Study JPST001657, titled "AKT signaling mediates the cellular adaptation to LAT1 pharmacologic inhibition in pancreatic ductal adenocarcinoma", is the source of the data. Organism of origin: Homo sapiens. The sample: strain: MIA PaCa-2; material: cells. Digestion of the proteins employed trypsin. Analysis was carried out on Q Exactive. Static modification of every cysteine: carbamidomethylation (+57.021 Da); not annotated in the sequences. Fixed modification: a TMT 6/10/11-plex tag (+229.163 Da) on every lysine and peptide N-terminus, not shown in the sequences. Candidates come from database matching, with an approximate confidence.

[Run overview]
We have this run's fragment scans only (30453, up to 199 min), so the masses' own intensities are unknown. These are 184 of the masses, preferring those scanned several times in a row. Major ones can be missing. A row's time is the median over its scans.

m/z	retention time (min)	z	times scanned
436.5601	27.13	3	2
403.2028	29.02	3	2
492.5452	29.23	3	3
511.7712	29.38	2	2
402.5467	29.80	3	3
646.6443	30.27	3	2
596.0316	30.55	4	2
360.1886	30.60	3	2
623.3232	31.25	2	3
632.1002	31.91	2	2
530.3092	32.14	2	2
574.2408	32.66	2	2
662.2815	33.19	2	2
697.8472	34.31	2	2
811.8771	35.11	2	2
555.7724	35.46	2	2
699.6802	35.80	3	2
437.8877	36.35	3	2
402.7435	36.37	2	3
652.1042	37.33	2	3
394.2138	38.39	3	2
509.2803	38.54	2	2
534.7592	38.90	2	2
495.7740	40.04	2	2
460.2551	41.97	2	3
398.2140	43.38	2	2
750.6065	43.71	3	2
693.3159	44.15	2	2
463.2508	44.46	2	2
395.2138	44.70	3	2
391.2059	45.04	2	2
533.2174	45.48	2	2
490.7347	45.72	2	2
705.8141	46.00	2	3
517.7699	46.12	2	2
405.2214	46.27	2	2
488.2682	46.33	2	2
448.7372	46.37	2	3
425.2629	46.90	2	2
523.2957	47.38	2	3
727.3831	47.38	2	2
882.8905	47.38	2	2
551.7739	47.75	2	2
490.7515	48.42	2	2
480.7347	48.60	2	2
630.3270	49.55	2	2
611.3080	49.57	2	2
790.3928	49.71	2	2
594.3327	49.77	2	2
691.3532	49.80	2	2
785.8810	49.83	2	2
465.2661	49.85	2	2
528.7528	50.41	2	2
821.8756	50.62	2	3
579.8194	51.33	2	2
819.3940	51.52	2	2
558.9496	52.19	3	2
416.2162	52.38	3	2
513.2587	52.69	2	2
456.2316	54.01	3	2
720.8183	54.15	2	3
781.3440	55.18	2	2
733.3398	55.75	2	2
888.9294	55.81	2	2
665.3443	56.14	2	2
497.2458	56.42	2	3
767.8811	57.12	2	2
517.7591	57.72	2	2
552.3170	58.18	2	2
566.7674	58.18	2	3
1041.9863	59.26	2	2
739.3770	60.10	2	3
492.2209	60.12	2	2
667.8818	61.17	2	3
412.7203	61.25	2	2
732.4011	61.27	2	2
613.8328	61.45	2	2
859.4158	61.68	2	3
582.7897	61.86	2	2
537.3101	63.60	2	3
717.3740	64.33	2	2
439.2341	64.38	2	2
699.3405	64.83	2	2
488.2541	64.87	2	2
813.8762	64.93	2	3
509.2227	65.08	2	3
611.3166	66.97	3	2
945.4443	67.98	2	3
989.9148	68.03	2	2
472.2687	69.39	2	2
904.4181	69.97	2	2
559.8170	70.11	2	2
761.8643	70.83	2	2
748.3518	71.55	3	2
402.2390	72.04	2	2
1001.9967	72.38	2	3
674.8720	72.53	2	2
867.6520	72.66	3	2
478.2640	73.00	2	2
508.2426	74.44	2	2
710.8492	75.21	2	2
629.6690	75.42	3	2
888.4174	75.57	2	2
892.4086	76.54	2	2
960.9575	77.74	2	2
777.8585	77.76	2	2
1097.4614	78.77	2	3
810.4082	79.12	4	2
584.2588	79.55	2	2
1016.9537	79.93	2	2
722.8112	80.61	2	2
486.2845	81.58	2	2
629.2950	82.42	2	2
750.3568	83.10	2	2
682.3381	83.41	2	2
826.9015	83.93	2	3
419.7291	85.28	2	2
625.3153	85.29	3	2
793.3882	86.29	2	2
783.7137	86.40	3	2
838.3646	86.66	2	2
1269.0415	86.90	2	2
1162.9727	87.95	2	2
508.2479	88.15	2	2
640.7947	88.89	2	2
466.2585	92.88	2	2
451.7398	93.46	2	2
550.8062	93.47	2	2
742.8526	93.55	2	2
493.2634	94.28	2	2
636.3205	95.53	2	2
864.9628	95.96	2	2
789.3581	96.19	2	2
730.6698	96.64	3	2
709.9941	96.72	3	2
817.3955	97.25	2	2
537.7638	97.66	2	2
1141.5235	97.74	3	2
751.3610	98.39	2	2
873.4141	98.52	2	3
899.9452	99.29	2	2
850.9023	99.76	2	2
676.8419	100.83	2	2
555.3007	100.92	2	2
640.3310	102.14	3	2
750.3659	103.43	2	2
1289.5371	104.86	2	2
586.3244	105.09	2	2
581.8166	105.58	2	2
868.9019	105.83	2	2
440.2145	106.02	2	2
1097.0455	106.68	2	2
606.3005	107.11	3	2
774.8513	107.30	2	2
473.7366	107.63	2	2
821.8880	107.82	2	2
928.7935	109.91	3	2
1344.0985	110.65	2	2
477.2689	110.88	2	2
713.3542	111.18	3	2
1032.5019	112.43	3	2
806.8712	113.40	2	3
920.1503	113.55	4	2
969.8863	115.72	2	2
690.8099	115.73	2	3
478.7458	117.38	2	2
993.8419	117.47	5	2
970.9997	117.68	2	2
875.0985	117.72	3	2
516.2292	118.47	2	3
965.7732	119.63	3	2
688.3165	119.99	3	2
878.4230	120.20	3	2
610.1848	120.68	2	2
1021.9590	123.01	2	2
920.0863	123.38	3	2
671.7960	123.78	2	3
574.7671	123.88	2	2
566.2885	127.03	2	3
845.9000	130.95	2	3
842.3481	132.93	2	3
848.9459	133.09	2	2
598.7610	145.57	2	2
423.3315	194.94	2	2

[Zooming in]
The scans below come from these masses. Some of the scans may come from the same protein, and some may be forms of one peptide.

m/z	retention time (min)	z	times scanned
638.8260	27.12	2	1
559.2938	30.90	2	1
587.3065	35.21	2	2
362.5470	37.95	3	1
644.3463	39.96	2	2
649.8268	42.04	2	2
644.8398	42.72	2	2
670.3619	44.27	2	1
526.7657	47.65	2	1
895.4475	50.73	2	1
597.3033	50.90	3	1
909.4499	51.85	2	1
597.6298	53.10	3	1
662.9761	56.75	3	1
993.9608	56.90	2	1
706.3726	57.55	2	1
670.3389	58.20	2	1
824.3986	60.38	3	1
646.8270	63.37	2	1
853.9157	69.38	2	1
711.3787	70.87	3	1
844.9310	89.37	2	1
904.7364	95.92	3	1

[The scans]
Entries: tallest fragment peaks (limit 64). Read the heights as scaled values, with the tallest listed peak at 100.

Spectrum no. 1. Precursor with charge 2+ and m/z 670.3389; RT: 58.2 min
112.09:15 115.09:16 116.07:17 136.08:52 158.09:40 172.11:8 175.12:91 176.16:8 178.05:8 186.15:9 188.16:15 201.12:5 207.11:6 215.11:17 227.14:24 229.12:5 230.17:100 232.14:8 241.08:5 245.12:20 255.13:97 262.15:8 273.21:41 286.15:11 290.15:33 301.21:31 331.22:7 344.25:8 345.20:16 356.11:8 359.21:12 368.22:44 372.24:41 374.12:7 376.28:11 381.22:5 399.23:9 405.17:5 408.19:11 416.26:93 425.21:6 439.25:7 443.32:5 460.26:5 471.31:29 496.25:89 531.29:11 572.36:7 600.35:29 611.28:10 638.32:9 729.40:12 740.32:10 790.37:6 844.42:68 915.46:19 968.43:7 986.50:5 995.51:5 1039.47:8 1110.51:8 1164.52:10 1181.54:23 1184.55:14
Best match: AAVEEDAYSR - 0.99
Peak labels:
* 112.09 = immonium R-NH3
* 136.08 = immonium Y
* 158.09 = y1-NH3
* 175.12 = y1
* 201.12 = int(VE-CO)
* 229.12 = int(VE)
* 230.17 = cleaved tag
* 245.12 = y2-NH3
* 262.15 = y2
* 273.21 = a1
* 301.21 = b1
* 344.25 = a2
* 356.11 = int(EED-H2O)
* 372.24 = b2
* 374.12 = int(EED)
* 408.19 = y3-NH3
* 425.21 = y3
* 443.32 = a3
* 471.31 = b3
* 496.25 = y4
* 572.36 = a4
* 600.35 = b4
* 611.28 = y5
* 729.40 = b5
* 740.32 = y6
* 844.42 = b6
* 915.46 = b7
* 968.43 = y8
* 1039.47 = y9

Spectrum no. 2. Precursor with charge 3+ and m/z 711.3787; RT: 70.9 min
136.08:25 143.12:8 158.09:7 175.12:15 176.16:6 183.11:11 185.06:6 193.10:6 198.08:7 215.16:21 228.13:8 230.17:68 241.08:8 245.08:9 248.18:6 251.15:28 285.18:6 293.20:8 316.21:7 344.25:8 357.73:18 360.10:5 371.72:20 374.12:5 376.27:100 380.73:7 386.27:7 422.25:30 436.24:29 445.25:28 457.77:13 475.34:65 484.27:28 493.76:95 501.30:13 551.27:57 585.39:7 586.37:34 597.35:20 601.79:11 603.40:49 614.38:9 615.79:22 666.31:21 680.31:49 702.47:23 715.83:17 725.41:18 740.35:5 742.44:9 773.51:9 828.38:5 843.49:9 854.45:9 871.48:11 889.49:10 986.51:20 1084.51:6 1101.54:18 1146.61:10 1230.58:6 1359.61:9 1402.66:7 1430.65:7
Best match: RDIQEN[Deamidated]DEEAVQVK - 0.99
Peak labels:
* 228.13 = int(VQ)
* 230.17 = cleaved tag
* 245.08 = int(EN[Deamidated])
* 251.15 = b2(2+)
* 360.10 = int(EN[Deamidated]D)
* 371.72 = b4(2+)
* 374.12 = int(DEE)
* 376.27 = y1
* 386.27 = b1
* 436.24 = b5(2+)
* 475.34 = y2
* 484.27 = b2-NH3
* 493.76 = b6(2+)
* 501.30 = b2
* 551.27 = b7(2+)
* 585.39 = y3-H2O
* 586.37 = y3-NH3
* 597.35 = b3-NH3
* 603.40 = y3
* 614.38 = b3
* 615.79 = b8(2+)
* 680.31 = b9(2+)
* 702.47 = y4
* 715.83 = b10(2+)
* 725.41 = b4-NH3
* 742.44 = b4
* 773.51 = y5
* 843.49 = a5
* 854.45 = b5-NH3
* 871.48 = b5
* 986.51 = b6
* 1084.51 = b7-NH3
* 1101.54 = b7
* 1146.61 = y8
* 1230.58 = b8
* 1359.61 = b9
* 1402.66 = a10
* 1430.65 = b10

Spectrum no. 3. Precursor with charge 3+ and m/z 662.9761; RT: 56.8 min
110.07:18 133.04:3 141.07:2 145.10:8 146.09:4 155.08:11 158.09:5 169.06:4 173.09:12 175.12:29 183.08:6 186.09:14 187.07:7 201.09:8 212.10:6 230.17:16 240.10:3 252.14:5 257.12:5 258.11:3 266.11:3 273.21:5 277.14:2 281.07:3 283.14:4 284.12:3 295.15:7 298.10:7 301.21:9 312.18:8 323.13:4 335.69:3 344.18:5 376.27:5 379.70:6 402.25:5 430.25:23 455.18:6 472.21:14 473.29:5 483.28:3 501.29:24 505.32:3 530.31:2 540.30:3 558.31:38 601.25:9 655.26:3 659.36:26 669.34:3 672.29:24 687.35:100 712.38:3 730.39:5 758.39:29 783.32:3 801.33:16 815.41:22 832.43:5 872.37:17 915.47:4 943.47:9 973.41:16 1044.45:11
Best match: AEAGEAGQATAEAECHR - 0.99
Peak labels:
* 110.07 = immonium H
* 133.04 = immonium C(cam)
* 145.10 = int(AT-CO)
* 155.08 = int(AT-H2O)
* 158.09 = y1-NH3
* 169.06 = int(GE-H2O)
* 173.09 = int(AT)
* 175.12 = y1
* 183.08 = int(EA-H2O)
* 186.09 = int(GQ)
* 187.07 = int(GE)
* 201.09 = int(EA)
* 230.17 = cleaved tag
* 240.10 = int(EAG-H2O)
* 257.12 = int(AGQ)
* 258.11 = int(EAG)
* 273.21 = a1
* 295.15 = y2-NH3
* 298.10 = int(CH)
* 301.21 = b1
* 312.18 = y2
* 402.25 = a2
* 430.25 = b2
* 455.18 = y3-NH3
* 472.21 = y3
* 473.29 = a3
* 483.28 = b3-H2O
* 501.29 = b3
* 530.31 = a4
* 540.30 = b4-H2O
* 558.31 = b4
* 601.25 = y4
* 655.26 = y5-NH3
* 659.36 = a5
* 669.34 = b5-H2O
* 672.29 = y5
* 687.35 = b5
* 730.39 = a6
* 758.39 = b6
* 783.32 = y6-H2O
* 801.33 = y6
* 815.41 = b7
* 872.37 = y7
* 915.47 = a8
* 943.47 = b8
* 973.41 = y8
* 1044.45 = y9

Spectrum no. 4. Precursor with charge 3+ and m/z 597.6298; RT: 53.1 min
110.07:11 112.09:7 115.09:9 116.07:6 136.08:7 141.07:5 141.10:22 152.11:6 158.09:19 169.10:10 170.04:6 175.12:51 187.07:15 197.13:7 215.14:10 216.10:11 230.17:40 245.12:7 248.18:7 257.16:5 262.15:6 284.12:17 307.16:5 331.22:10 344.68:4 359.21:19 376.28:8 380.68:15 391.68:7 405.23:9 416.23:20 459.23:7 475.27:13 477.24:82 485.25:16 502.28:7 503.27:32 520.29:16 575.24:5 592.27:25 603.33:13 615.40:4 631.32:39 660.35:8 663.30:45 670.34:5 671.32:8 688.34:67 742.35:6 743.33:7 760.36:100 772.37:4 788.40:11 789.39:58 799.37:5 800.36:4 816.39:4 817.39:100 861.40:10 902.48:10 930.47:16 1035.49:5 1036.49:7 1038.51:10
Best match: EGSQGELTPAN[Deamidated]SQSR - 0.99
Peak labels:
* 112.09 = immonium R-NH3
* 141.10 = int(PA-CO)
* 158.09 = y1-NH3
* 169.10 = int(PA)
* 175.12 = y1
* 187.07 = int(GE)
* 197.13 = int(LT-H2O)
* 215.14 = int(LT)
* 216.10 = int(SQ)
* 230.17 = cleaved tag
* 245.12 = y2-NH3
* 262.15 = y2
* 284.12 = int(PAN[Deamidated])
* 331.22 = a1
* 359.21 = b1
* 380.68 = y7(2+)
* 416.23 = b2
* 459.23 = y4-H2O
* 475.27 = a3
* 477.24 = y4
* 485.25 = b3-H2O
* 503.27 = b3
* 575.24 = y5-NH3
* 592.27 = y5
* 603.33 = a4
* 631.32 = b4
* 660.35 = a5
* 663.30 = y6
* 670.34 = b5-H2O
* 671.32 = b5-NH3
* 688.34 = b5
* 742.35 = y7-H2O
* 743.33 = y7-NH3
* 760.36 = y7
* 789.39 = a6
* 799.37 = b6-H2O
* 800.36 = b6-NH3
* 817.39 = b6
* 861.40 = y8
* 902.48 = a7
* 930.47 = b7

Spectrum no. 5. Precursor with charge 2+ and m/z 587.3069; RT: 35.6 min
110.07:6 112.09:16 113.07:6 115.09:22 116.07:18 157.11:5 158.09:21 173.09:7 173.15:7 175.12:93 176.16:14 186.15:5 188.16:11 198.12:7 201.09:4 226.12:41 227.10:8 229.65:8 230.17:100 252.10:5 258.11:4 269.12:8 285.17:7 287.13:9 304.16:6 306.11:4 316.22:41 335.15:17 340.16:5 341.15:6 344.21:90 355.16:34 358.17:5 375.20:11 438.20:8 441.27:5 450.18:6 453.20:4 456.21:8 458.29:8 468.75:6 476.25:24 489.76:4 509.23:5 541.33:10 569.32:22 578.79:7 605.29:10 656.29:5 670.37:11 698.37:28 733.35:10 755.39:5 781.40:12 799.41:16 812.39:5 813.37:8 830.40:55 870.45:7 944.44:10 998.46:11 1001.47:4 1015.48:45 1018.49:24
Best match: NPQETAER - 0.99
Peak labels:
* 112.09 = immonium R-NH3
* 157.11 = y1-H2O
* 158.09 = y1-NH3
* 173.09 = int(TA)
* 175.12 = y1
* 198.12 = int(PQ-CO)
* 201.09 = int(AE)
* 226.12 = int(PQ)
* 230.17 = cleaved tag
* 258.11 = int(QE)
* 287.13 = y2-NH3
* 304.16 = y2
* 316.22 = a1
* 344.21 = b1
* 355.16 = int(PQE)
* 358.17 = y3-NH3
* 375.20 = y3
* 441.27 = b2
* 456.21 = int(PQET)
* 476.25 = y4
* 541.33 = a3
* 569.32 = b3
* 578.79 = parent-NH3(2+)
* 605.29 = y5
* 656.29 = int(PQETAE)
* 670.37 = a4
* 698.37 = b4
* 733.35 = y6
* 781.40 = b5-H2O
* 799.41 = b5
* 812.39 = y7-H2O
* 813.37 = y7-NH3
* 830.40 = y7
* 870.45 = b6

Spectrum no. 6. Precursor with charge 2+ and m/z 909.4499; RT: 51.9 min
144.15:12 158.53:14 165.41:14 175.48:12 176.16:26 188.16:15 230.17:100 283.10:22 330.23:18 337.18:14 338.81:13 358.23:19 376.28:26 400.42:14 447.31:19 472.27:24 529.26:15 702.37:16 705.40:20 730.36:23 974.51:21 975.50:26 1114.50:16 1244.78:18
Best match: QNEENPGDEEAK - 0.99
Peak labels:
* 230.17 = cleaved tag
* 330.23 = a1
* 358.23 = b1
* 376.28 = y1
* 447.31 = y2
* 472.27 = b2
* 702.37 = a4
* 705.40 = y4
* 730.36 = b4
* 974.51 = y7

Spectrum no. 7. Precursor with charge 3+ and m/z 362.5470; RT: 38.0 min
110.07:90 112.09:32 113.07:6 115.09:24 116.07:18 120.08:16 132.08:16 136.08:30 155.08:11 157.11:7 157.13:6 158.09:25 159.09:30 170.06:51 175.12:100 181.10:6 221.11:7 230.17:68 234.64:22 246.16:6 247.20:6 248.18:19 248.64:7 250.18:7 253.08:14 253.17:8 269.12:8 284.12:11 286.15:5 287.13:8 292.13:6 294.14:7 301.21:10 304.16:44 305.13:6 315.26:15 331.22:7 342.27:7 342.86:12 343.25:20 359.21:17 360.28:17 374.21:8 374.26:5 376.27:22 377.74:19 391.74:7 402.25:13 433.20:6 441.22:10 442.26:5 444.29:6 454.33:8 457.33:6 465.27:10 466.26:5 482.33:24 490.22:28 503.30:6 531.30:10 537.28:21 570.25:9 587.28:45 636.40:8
Best match: LRPGEER - 0.99
Peak labels:
* 112.09 = immonium R-NH3
* 157.11 = y1-H2O
* 158.09 = y1-NH3
* 175.12 = y1
* 230.17 = cleaved tag
* 250.18 = b2(2+)
* 284.12 = int(PGE)
* 286.15 = y2-H2O
* 287.13 = y2-NH3
* 294.14 = y5(2+)
* 304.16 = y2
* 315.26 = a1
* 343.25 = b1
* 391.74 = b5(2+)
* 433.20 = y3
* 482.33 = b2-NH3
* 490.22 = y4
* 570.25 = y5-NH3
* 587.28 = y5
* 636.40 = b4-NH3

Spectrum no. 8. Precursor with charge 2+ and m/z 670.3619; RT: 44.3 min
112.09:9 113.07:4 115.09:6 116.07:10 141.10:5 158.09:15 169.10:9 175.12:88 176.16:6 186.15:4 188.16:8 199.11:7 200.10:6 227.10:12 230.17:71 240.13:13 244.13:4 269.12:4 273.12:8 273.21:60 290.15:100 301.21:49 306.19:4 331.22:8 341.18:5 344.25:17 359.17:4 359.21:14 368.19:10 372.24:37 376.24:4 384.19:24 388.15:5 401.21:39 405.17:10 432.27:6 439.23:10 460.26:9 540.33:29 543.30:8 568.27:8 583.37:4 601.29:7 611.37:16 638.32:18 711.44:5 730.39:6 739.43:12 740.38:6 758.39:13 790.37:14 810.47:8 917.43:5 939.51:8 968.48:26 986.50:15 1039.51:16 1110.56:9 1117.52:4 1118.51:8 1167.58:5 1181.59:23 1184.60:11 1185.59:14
Best match: AAPAAQAEPER - 0.99
Peak labels:
* 112.09 = immonium R-NH3
* 141.10 = int(AP-CO)
* 158.09 = y1-NH3
* 169.10 = int(AP)
* 175.12 = y1
* 199.11 = int(EP-CO)
* 200.10 = int(AQ)
* 227.10 = int(EP)
* 230.17 = cleaved tag
* 240.13 = int(APA)
* 273.21 = a1
* 301.21 = b1
* 344.25 = a2
* 368.19 = int(PAAQ)
* 372.24 = b2
* 384.19 = y3-NH3
* 401.21 = y3
* 439.23 = int(PAAQA)
* 540.33 = b4
* 568.27 = int(PAAQAE)
* 583.37 = a5
* 601.29 = y5
* 611.37 = b5
* 711.44 = a6
* 739.43 = b6
* 810.47 = b7
* 939.51 = b8
* 968.48 = y9
* 1039.51 = y10

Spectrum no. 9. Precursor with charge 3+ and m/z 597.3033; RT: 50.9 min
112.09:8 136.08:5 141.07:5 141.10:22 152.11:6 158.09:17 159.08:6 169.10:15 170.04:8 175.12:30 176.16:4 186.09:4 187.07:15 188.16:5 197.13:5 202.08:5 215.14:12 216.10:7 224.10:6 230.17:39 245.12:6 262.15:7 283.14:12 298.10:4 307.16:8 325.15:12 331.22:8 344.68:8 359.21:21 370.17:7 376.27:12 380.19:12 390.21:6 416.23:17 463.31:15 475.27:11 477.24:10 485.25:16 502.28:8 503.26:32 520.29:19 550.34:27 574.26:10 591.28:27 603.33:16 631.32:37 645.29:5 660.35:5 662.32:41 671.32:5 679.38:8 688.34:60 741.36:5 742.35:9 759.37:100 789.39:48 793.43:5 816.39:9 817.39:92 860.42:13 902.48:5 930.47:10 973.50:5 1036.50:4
Relative to scan 4, the neutral mass is about 0.98 Da lighter. Shared peaks include scan 4's b3, b4, b5, b6, b7, y1, y2 and y4. Moved by the same mass, divided by the ion's charge: scan 4's y5 to 591.28, y6 to 662.32, y7 to 759.37, y7(2+) to 380.19, y8 to 860.42.
Best match: EGSQGELTPANSQSR - 0.99
Peak labels:
* 112.09 = immonium R-NH3
* 141.10 = int(PA-CO)
* 158.09 = y1-NH3
* 159.08 = int(GE-CO)
* 169.10 = int(PA)
* 175.12 = y1
* 186.09 = int(QG)
* 187.07 = int(GE)
* 197.13 = int(LT-H2O)
* 202.08 = int(NS)
* 215.14 = int(LT)
* 216.10 = int(SQ)
* 230.17 = cleaved tag
* 245.12 = y2-NH3
* 262.15 = y2
* 283.14 = int(PAN)
* 331.22 = a1
* 359.21 = b1
* 370.17 = int(PANS)
* 380.19 = y7(2+)
* 390.21 = y3
* 416.23 = b2
* 475.27 = a3
* 477.24 = y4
* 485.25 = b3-H2O
* 503.26 = b3
* 574.26 = y5-NH3
* 591.28 = y5
* 603.33 = a4
* 631.32 = b4
* 645.29 = y6-NH3
* 660.35 = a5
* 662.32 = y6
* 671.32 = b5-NH3
* 688.34 = b5
* 741.36 = y7-H2O
* 742.35 = y7-NH3
* 759.37 = y7
* 789.39 = a6
* 817.39 = b6
* 860.42 = y8
* 902.48 = a7
* 930.47 = b7
* 973.50 = y9

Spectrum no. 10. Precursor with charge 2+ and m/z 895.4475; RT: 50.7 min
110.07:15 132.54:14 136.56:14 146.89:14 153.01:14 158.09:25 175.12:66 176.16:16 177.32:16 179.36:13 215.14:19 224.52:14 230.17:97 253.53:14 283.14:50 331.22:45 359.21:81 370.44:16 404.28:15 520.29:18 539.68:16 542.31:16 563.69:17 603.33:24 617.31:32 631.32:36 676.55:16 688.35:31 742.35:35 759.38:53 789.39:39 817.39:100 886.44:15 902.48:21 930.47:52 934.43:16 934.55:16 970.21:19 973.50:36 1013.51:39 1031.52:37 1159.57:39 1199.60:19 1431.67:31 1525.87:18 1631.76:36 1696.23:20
Same neutral mass as scan 9, at another charge and at about the same time. Shared peaks include scan 9's b1, b4, b5, b6, b7, y1, y7 and y9.
Best match: EGSQGELTPANSQSR - 0.99
Peak labels:
* 158.09 = y1-NH3
* 175.12 = y1
* 215.14 = int(LT)
* 230.17 = cleaved tag
* 283.14 = int(PAN)
* 331.22 = a1
* 359.21 = b1
* 603.33 = a4
* 631.32 = b4
* 688.35 = b5
* 742.35 = y7-NH3
* 759.38 = y7
* 789.39 = a6
* 817.39 = b6
* 886.44 = parent-H2O(2+)
* 902.48 = a7
* 930.47 = b7
* 973.50 = y9
* 1013.51 = b8-H2O
* 1031.52 = b8
* 1159.57 = y11
* 1199.60 = b10
* 1431.67 = y14

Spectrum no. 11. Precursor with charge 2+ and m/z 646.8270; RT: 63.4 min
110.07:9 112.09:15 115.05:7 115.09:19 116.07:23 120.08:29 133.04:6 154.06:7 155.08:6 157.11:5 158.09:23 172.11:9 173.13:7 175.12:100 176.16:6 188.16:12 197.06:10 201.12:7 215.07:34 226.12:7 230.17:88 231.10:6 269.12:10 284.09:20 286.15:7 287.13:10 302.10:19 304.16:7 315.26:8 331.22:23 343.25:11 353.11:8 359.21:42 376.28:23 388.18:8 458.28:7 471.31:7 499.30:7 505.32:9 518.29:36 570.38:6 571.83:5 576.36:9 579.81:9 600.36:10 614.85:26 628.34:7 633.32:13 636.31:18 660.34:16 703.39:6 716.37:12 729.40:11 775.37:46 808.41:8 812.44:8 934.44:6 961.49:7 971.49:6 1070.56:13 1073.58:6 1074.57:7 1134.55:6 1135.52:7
Best match: Q[Deamidated]VSDDLTER - 0.99
Peak labels:
* 112.09 = immonium R-NH3
* 157.11 = y1-H2O
* 158.09 = y1-NH3
* 175.12 = y1
* 230.17 = cleaved tag
* 286.15 = y2-H2O
* 287.13 = y2-NH3
* 304.16 = y2
* 331.22 = a1
* 359.21 = b1
* 388.18 = y3-NH3
* 458.28 = b2
* 518.29 = y4
* 633.32 = y5
* 660.34 = b4
* 775.37 = b5
* 934.44 = y8
* 971.49 = b7-H2O

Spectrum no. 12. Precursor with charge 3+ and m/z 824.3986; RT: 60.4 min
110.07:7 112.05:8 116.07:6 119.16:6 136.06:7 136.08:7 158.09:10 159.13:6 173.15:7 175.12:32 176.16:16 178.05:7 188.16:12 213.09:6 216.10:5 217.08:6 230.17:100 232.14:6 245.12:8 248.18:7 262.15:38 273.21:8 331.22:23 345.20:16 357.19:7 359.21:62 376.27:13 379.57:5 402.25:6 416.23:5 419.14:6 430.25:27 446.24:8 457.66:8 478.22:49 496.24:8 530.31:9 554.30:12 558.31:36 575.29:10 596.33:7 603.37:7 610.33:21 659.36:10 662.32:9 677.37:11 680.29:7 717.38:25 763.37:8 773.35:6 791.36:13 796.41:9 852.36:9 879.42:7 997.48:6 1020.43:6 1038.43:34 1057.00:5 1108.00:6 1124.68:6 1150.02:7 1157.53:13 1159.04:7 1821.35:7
Best match: ESESEAKVDGETASDSESR - 0.99
Peak labels:
* 158.09 = y1-NH3
* 175.12 = y1
* 217.08 = int(SE)
* 230.17 = cleaved tag
* 245.12 = y2-NH3
* 262.15 = y2
* 331.22 = a1
* 359.21 = b1
* 419.14 = int(SDSE)
* 446.24 = b2
* 478.22 = y4
* 575.29 = b3
* 610.33 = b7(2+)
* 662.32 = b4
* 680.29 = y6
* 717.38 = b9(2+)
* 763.37 = a5
* 773.35 = b5-H2O
* 791.36 = b5
* 852.36 = y8
* 997.48 = b15(2+)
* 1020.43 = y10-H2O
* 1038.43 = y10
* 1057.00 = y18(2+)

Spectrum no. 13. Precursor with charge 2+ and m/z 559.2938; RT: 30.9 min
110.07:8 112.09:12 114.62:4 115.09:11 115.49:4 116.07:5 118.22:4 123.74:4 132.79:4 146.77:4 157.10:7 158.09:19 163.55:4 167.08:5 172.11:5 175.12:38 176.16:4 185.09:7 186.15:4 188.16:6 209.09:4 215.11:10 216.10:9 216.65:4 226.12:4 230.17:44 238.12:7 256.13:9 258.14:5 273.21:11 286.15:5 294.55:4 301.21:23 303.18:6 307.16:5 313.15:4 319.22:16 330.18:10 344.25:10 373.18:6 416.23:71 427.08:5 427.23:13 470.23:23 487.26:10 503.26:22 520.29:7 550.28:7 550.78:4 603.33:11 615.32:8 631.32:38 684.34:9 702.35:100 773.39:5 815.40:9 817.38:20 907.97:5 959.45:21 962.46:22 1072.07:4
Best match: AN[Deamidated]SQPSAGR - 0.99
Peak labels:
* 112.09 = immonium R-NH3
* 157.10 = int(PS-CO)
* 158.09 = y1-NH3
* 167.08 = int(PS-H2O)
* 175.12 = y1
* 185.09 = int(PS)
* 215.11 = y2-NH3
* 216.10 = int(SQ)
* 226.12 = int(QP)
* 230.17 = cleaved tag
* 238.12 = int(PSA-H2O)
* 256.13 = int(PSA)
* 273.21 = a1
* 286.15 = y3-NH3
* 301.21 = b1
* 303.18 = y3
* 313.15 = int(SQP)
* 373.18 = y4-NH3
* 416.23 = b2
* 470.23 = y5-NH3
* 487.26 = y5
* 503.26 = b3
* 550.28 = parent-H2O(2+)
* 550.78 = parent-NH3(2+)
* 603.33 = a4
* 615.32 = y6
* 631.32 = b4
* 684.34 = y7-H2O
* 702.35 = y7
* 815.40 = b6
* 817.38 = y8

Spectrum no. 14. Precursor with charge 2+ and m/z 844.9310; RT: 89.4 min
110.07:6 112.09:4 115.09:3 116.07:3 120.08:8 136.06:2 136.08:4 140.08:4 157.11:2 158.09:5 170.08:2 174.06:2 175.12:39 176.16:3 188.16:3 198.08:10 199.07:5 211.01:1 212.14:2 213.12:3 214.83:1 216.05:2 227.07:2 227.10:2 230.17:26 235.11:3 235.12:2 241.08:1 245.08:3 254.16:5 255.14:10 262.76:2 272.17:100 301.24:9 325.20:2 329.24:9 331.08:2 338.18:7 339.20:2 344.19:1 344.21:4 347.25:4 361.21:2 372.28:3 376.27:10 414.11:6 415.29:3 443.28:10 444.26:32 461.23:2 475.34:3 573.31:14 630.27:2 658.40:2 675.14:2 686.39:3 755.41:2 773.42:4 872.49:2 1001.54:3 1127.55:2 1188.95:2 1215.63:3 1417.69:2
Best match: VN[Deamidated]EISVEVDSDPR - 0.98
Peak labels:
* 112.09 = immonium R-NH3
* 157.11 = y1-H2O
* 158.09 = y1-NH3
* 175.12 = y1
* 227.07 = int(N[Deamidated]E-H2O)
* 230.17 = cleaved tag
* 245.08 = int(N[Deamidated]E)
* 254.16 = y2-H2O
* 255.14 = y2-NH3
* 272.17 = y2
* 301.24 = a1
* 329.24 = b1
* 444.26 = b2
* 573.31 = b3
* 658.40 = a4
* 686.39 = b4
* 755.41 = b5-H2O
* 773.42 = b5
* 872.49 = b6
* 1001.54 = b7
* 1215.63 = b9
* 1417.69 = b11

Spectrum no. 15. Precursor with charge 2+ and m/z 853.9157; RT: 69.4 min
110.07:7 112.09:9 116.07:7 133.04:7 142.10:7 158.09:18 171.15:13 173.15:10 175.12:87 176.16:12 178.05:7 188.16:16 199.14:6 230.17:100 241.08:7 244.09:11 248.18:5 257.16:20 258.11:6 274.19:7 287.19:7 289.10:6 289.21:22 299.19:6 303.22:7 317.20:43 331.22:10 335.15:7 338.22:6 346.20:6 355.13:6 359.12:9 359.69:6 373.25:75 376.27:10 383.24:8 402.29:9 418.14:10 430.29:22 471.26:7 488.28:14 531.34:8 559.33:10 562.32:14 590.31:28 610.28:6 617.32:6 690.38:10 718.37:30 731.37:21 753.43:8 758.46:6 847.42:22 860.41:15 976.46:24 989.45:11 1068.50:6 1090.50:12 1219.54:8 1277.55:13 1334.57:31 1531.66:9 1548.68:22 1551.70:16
Best match: SLCQEENEDVVR - 0.99
Peak labels:
* 112.09 = immonium R-NH3
* 133.04 = immonium C(cam)
* 158.09 = y1-NH3
* 171.15 = int(VV-CO)
* 175.12 = y1
* 199.14 = int(VV)
* 230.17 = cleaved tag
* 244.09 = int(EN)
* 257.16 = y2-NH3
* 258.11 = int(QE)
* 274.19 = y2
* 289.10 = int(CQ)
* 289.21 = a1
* 317.20 = b1
* 359.12 = int(NED)
* 373.25 = y3
* 402.29 = a2
* 418.14 = int(CQE)
* 430.29 = b2
* 471.26 = y4-NH3
* 488.28 = y4
* 562.32 = a3
* 590.31 = b3
* 617.32 = y5
* 690.38 = a4
* 718.37 = b4
* 731.37 = y6
* 847.42 = b5
* 860.41 = y7
* 976.46 = b6
* 989.45 = y8
* 1090.50 = b7
* 1219.54 = b8
* 1277.55 = y10
* 1334.57 = b9

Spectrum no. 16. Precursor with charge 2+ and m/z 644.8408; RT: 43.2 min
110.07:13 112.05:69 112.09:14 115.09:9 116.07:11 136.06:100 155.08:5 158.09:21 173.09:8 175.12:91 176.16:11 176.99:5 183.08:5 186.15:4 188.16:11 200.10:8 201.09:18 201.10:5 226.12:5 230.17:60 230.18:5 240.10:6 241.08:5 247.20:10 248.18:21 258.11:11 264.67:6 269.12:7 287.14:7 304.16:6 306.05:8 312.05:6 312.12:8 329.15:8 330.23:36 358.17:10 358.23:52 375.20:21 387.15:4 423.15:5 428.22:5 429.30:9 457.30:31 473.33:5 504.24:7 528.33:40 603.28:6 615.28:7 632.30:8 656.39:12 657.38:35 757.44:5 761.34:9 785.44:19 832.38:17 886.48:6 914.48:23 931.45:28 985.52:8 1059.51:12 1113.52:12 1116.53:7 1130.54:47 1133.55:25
Best match: QVAQ[Deamidated]QEAER - 0.95 or QVAQQ[Deamidated]EAER - 0.05
Peak labels for the leading candidate:
* 112.09 = immonium R-NH3
* 158.09 = y1-NH3
* 173.09 = int(AQ[Deamidated]-CO)
* 175.12 = y1
* 201.09 = int(AQ[Deamidated])
* 230.17 = cleaved tag
* 258.11 = int(Q[Deamidated]Q)
* 287.14 = y2-NH3
* 304.16 = y2
* 329.15 = int(AQ[Deamidated]Q)
* 330.23 = a1
* 358.17 = y3-NH3
* 358.23 = b1
* 375.20 = y3
* 387.15 = int(Q[Deamidated]QE)
* 428.22 = int(VAQ[Deamidated]Q)
* 429.30 = a2
* 457.30 = b2
* 504.24 = y4
* 528.33 = b3
* 615.28 = y5-NH3
* 632.30 = y5
* 657.38 = b4
* 757.44 = a5
* 761.34 = y6
* 785.44 = b5
* 832.38 = y7
* 886.48 = a6
* 914.48 = b6
* 931.45 = y8
* 985.52 = b7

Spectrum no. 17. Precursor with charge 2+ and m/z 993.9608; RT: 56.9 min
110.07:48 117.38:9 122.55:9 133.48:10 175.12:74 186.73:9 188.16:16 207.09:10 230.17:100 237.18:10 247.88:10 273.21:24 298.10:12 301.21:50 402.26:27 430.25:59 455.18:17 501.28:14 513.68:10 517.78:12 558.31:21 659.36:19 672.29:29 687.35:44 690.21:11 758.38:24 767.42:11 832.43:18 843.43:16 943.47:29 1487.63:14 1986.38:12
The same neutral mass as scan 3, at another charge and at about the same time. The peaks in common include scan 3's b2, b3, b4, b5, b6, b8, y1 and y5.
Best match: AEAGEAGQATAEAECHR - 0.99
Peak labels:
* 110.07 = immonium H
* 175.12 = y1
* 230.17 = cleaved tag
* 273.21 = a1
* 298.10 = int(CH)
* 301.21 = b1
* 402.26 = a2
* 430.25 = b2
* 455.18 = y3-NH3
* 501.28 = b3
* 558.31 = b4
* 659.36 = a5
* 672.29 = y5
* 687.35 = b5
* 758.38 = b6
* 943.47 = b8

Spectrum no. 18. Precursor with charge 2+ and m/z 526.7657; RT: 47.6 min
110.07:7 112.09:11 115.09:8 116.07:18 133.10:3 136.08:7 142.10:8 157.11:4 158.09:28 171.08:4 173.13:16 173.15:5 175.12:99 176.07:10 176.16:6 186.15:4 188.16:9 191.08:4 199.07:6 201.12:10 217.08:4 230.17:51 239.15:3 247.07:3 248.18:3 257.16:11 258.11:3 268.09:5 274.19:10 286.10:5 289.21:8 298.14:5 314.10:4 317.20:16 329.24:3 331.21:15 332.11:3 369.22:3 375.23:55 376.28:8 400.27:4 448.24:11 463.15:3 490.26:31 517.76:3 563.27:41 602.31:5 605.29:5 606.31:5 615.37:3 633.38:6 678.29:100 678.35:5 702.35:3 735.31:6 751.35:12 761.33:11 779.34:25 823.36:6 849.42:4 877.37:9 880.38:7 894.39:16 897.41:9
Best match: no confident match

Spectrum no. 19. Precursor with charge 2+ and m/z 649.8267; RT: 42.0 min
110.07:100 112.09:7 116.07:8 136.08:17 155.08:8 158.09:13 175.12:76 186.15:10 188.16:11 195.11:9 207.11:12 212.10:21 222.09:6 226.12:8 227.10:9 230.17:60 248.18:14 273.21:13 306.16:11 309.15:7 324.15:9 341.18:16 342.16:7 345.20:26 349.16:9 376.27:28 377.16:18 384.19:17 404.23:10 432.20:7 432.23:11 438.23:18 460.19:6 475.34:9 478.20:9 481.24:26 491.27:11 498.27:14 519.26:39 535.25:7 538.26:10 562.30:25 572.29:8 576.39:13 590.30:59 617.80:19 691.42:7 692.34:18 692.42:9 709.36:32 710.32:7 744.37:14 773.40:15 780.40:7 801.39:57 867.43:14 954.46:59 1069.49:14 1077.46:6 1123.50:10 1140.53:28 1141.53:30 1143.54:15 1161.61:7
Best match: DSSAPGGPPER - 0.90
Peak labels:
* 112.09 = immonium R-NH3
* 155.08 = int(PG)
* 158.09 = y1-NH3
* 175.12 = y1
* 195.11 = int(PP)
* 212.10 = int(PGG)
* 226.12 = int(APG)
* 227.10 = int(PE)
* 230.17 = cleaved tag
* 309.15 = int(PGGP)
* 324.15 = int(PPE)
* 345.20 = b1
* 384.19 = y3-NH3
* 404.23 = a2
* 432.23 = b2
* 481.24 = y4-NH3
* 491.27 = a3
* 498.27 = y4
* 519.26 = b3
* 535.25 = int(PGGPPE)
* 538.26 = y5-NH3
* 562.30 = a4
* 572.29 = b4-H2O
* 590.30 = b4
* 692.34 = y7-NH3
* 709.36 = y7
* 744.37 = b6
* 773.40 = a7
* 780.40 = y8
* 801.39 = b7
* 867.43 = y9
* 954.46 = y10

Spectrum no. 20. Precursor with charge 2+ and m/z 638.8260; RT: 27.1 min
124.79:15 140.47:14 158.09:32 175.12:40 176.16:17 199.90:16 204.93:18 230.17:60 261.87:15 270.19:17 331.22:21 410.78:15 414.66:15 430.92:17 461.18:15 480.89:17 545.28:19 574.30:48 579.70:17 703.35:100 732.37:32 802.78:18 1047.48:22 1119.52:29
Best match: TQDGTAQGNR - 0.65 or none of these - 0.35
Peak labels:
* 158.09 = y1-NH3
* 175.12 = y1
* 230.17 = cleaved tag
* 331.22 = b1
* 545.28 = y5
* 574.30 = b3
* 703.35 = y7
* 732.37 = b5

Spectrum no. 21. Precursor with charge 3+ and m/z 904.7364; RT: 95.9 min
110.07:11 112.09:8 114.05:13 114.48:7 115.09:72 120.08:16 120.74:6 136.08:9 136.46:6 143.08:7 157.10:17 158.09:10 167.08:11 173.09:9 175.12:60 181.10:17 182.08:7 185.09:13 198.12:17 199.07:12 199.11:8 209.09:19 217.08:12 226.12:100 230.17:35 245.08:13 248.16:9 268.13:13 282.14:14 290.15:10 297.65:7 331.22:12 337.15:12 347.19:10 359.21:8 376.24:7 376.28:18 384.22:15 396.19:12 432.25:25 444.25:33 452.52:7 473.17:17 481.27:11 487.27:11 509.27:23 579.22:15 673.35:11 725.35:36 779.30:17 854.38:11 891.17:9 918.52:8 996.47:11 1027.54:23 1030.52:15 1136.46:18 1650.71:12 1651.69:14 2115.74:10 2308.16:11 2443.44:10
Best match: none found

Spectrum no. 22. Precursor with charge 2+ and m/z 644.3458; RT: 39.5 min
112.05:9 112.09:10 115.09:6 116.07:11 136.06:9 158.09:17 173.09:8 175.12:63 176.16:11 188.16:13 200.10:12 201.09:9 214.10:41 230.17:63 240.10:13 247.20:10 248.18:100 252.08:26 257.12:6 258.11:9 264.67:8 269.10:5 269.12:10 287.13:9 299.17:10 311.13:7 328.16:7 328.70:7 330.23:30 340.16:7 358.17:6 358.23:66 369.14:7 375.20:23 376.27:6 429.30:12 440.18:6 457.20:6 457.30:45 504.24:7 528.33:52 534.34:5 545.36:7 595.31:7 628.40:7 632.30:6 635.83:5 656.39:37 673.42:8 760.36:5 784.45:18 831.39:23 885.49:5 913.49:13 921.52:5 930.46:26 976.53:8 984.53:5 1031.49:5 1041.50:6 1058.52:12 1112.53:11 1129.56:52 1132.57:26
Relative to scan 16, this peptide measures about 0.99 Da lighter. The peaks in common include scan 16's b1, b2, b3, y1, y3, y4 and y5. Shifted by that mass: that scan's b4 to 656.39, b5 to 784.45, b6 to 913.49, b7 to 984.53, y6 to 760.36.
Best match: QVAQQEAER - 0.99
Peak labels:
* 112.09 = immonium R-NH3
* 158.09 = y1-NH3
* 173.09 = int(EA-CO)
* 175.12 = y1
* 200.10 = int(AQ)
* 201.09 = int(EA)
* 230.17 = cleaved tag
* 240.10 = int(QE-H2O)
* 257.12 = int(QQ)
* 258.11 = int(QE)
* 287.13 = y2-NH3
* 299.17 = int(VAQ)
* 328.16 = int(AQQ)
* 330.23 = a1
* 358.17 = y3-NH3
* 358.23 = b1
* 375.20 = y3
* 429.30 = a2
* 457.20 = int(AQQE)
* 457.30 = b2
* 504.24 = y4
* 528.33 = b3
* 628.40 = a4
* 632.30 = y5
* 635.83 = parent-NH3(2+)
* 656.39 = b4
* 760.36 = y6
* 784.45 = b5
* 831.39 = y7
* 885.49 = a6
* 913.49 = b6
* 930.46 = y8
* 984.53 = b7

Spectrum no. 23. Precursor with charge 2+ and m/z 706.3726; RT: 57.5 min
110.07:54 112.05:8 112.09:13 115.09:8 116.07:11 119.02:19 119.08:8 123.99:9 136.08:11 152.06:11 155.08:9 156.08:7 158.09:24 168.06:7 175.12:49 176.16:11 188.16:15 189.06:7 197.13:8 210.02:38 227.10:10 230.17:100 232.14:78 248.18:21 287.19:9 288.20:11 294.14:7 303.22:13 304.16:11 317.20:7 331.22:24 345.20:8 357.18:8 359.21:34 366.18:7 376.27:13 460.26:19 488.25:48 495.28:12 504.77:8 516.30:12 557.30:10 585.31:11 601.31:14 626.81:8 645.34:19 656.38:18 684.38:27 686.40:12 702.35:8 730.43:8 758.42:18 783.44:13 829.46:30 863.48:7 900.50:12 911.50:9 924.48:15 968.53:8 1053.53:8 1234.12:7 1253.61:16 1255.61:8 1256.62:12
Best match: EEPVVQGPDGR - 0.99
Peak labels:
* 112.09 = immonium R-NH3
* 158.09 = y1-NH3
* 175.12 = y1
* 230.17 = cleaved tag
* 232.14 = y2
* 331.22 = a1
* 359.21 = b1
* 460.26 = a2
* 488.25 = b2
* 585.31 = b3
* 656.38 = a4
* 684.38 = b4
* 783.44 = b5
* 911.50 = b6
* 924.48 = y9
* 968.53 = b7
* 1053.53 = y10

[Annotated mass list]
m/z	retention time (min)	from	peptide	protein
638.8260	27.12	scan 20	TQDGTAQGNR (uncertain)	ITGB4, if the peptide is right
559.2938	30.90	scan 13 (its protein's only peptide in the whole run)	AN[Deamidated]SQPSAGR	RPA2 (rests on one peptide)
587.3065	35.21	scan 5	NPQETAER	RARS2
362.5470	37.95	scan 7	LRPGEER	ITGB4
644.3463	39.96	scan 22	QVAQQEAER	PHB1
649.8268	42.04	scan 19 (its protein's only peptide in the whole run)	DSSAPGGPPER	LNPK (rests on one peptide)
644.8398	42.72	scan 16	QVAQ[Deamidated]QEAER (site uncertain)	PHB1
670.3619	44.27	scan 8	AAPAAQAEPER	NEURL4
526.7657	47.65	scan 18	unknown	-
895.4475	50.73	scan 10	EGSQGELTPANSQSR	GPS1
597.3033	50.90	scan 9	EGSQGELTPANSQSR	GPS1
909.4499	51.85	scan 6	QNEENPGDEEAK	ATRX
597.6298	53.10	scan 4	EGSQGELTPAN[Deamidated]SQSR	GPS1
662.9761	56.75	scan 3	AEAGEAGQATAEAECHR	ASMTL
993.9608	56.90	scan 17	AEAGEAGQATAEAECHR	ASMTL
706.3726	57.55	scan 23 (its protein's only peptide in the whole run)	EEPVVQGPDGR	FANCE (rests on one peptide)
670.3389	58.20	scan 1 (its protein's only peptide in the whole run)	AAVEEDAYSR	OSBPL5 (rests on one peptide)
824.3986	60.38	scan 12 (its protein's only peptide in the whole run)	ESESEAKVDGETASDSESR	CDS2 (rests on one peptide)
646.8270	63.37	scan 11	Q[Deamidated]VSDDLTER	PHB1
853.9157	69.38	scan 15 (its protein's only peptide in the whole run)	SLCQEENEDVVR	NSUN5 (or a close relative) (rests on one peptide)
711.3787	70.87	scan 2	RDIQEN[Deamidated]DEEAVQVK	PSMD11
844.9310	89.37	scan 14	VN[Deamidated]EISVEVDSDPR	CAD
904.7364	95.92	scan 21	unknown	-

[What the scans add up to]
- Scans 11, 16 and 22: 2 peptides of Prohibitin 1 (PHB1, P35232). These scans cover residues 149-157 and 187-195 of its 272 residues.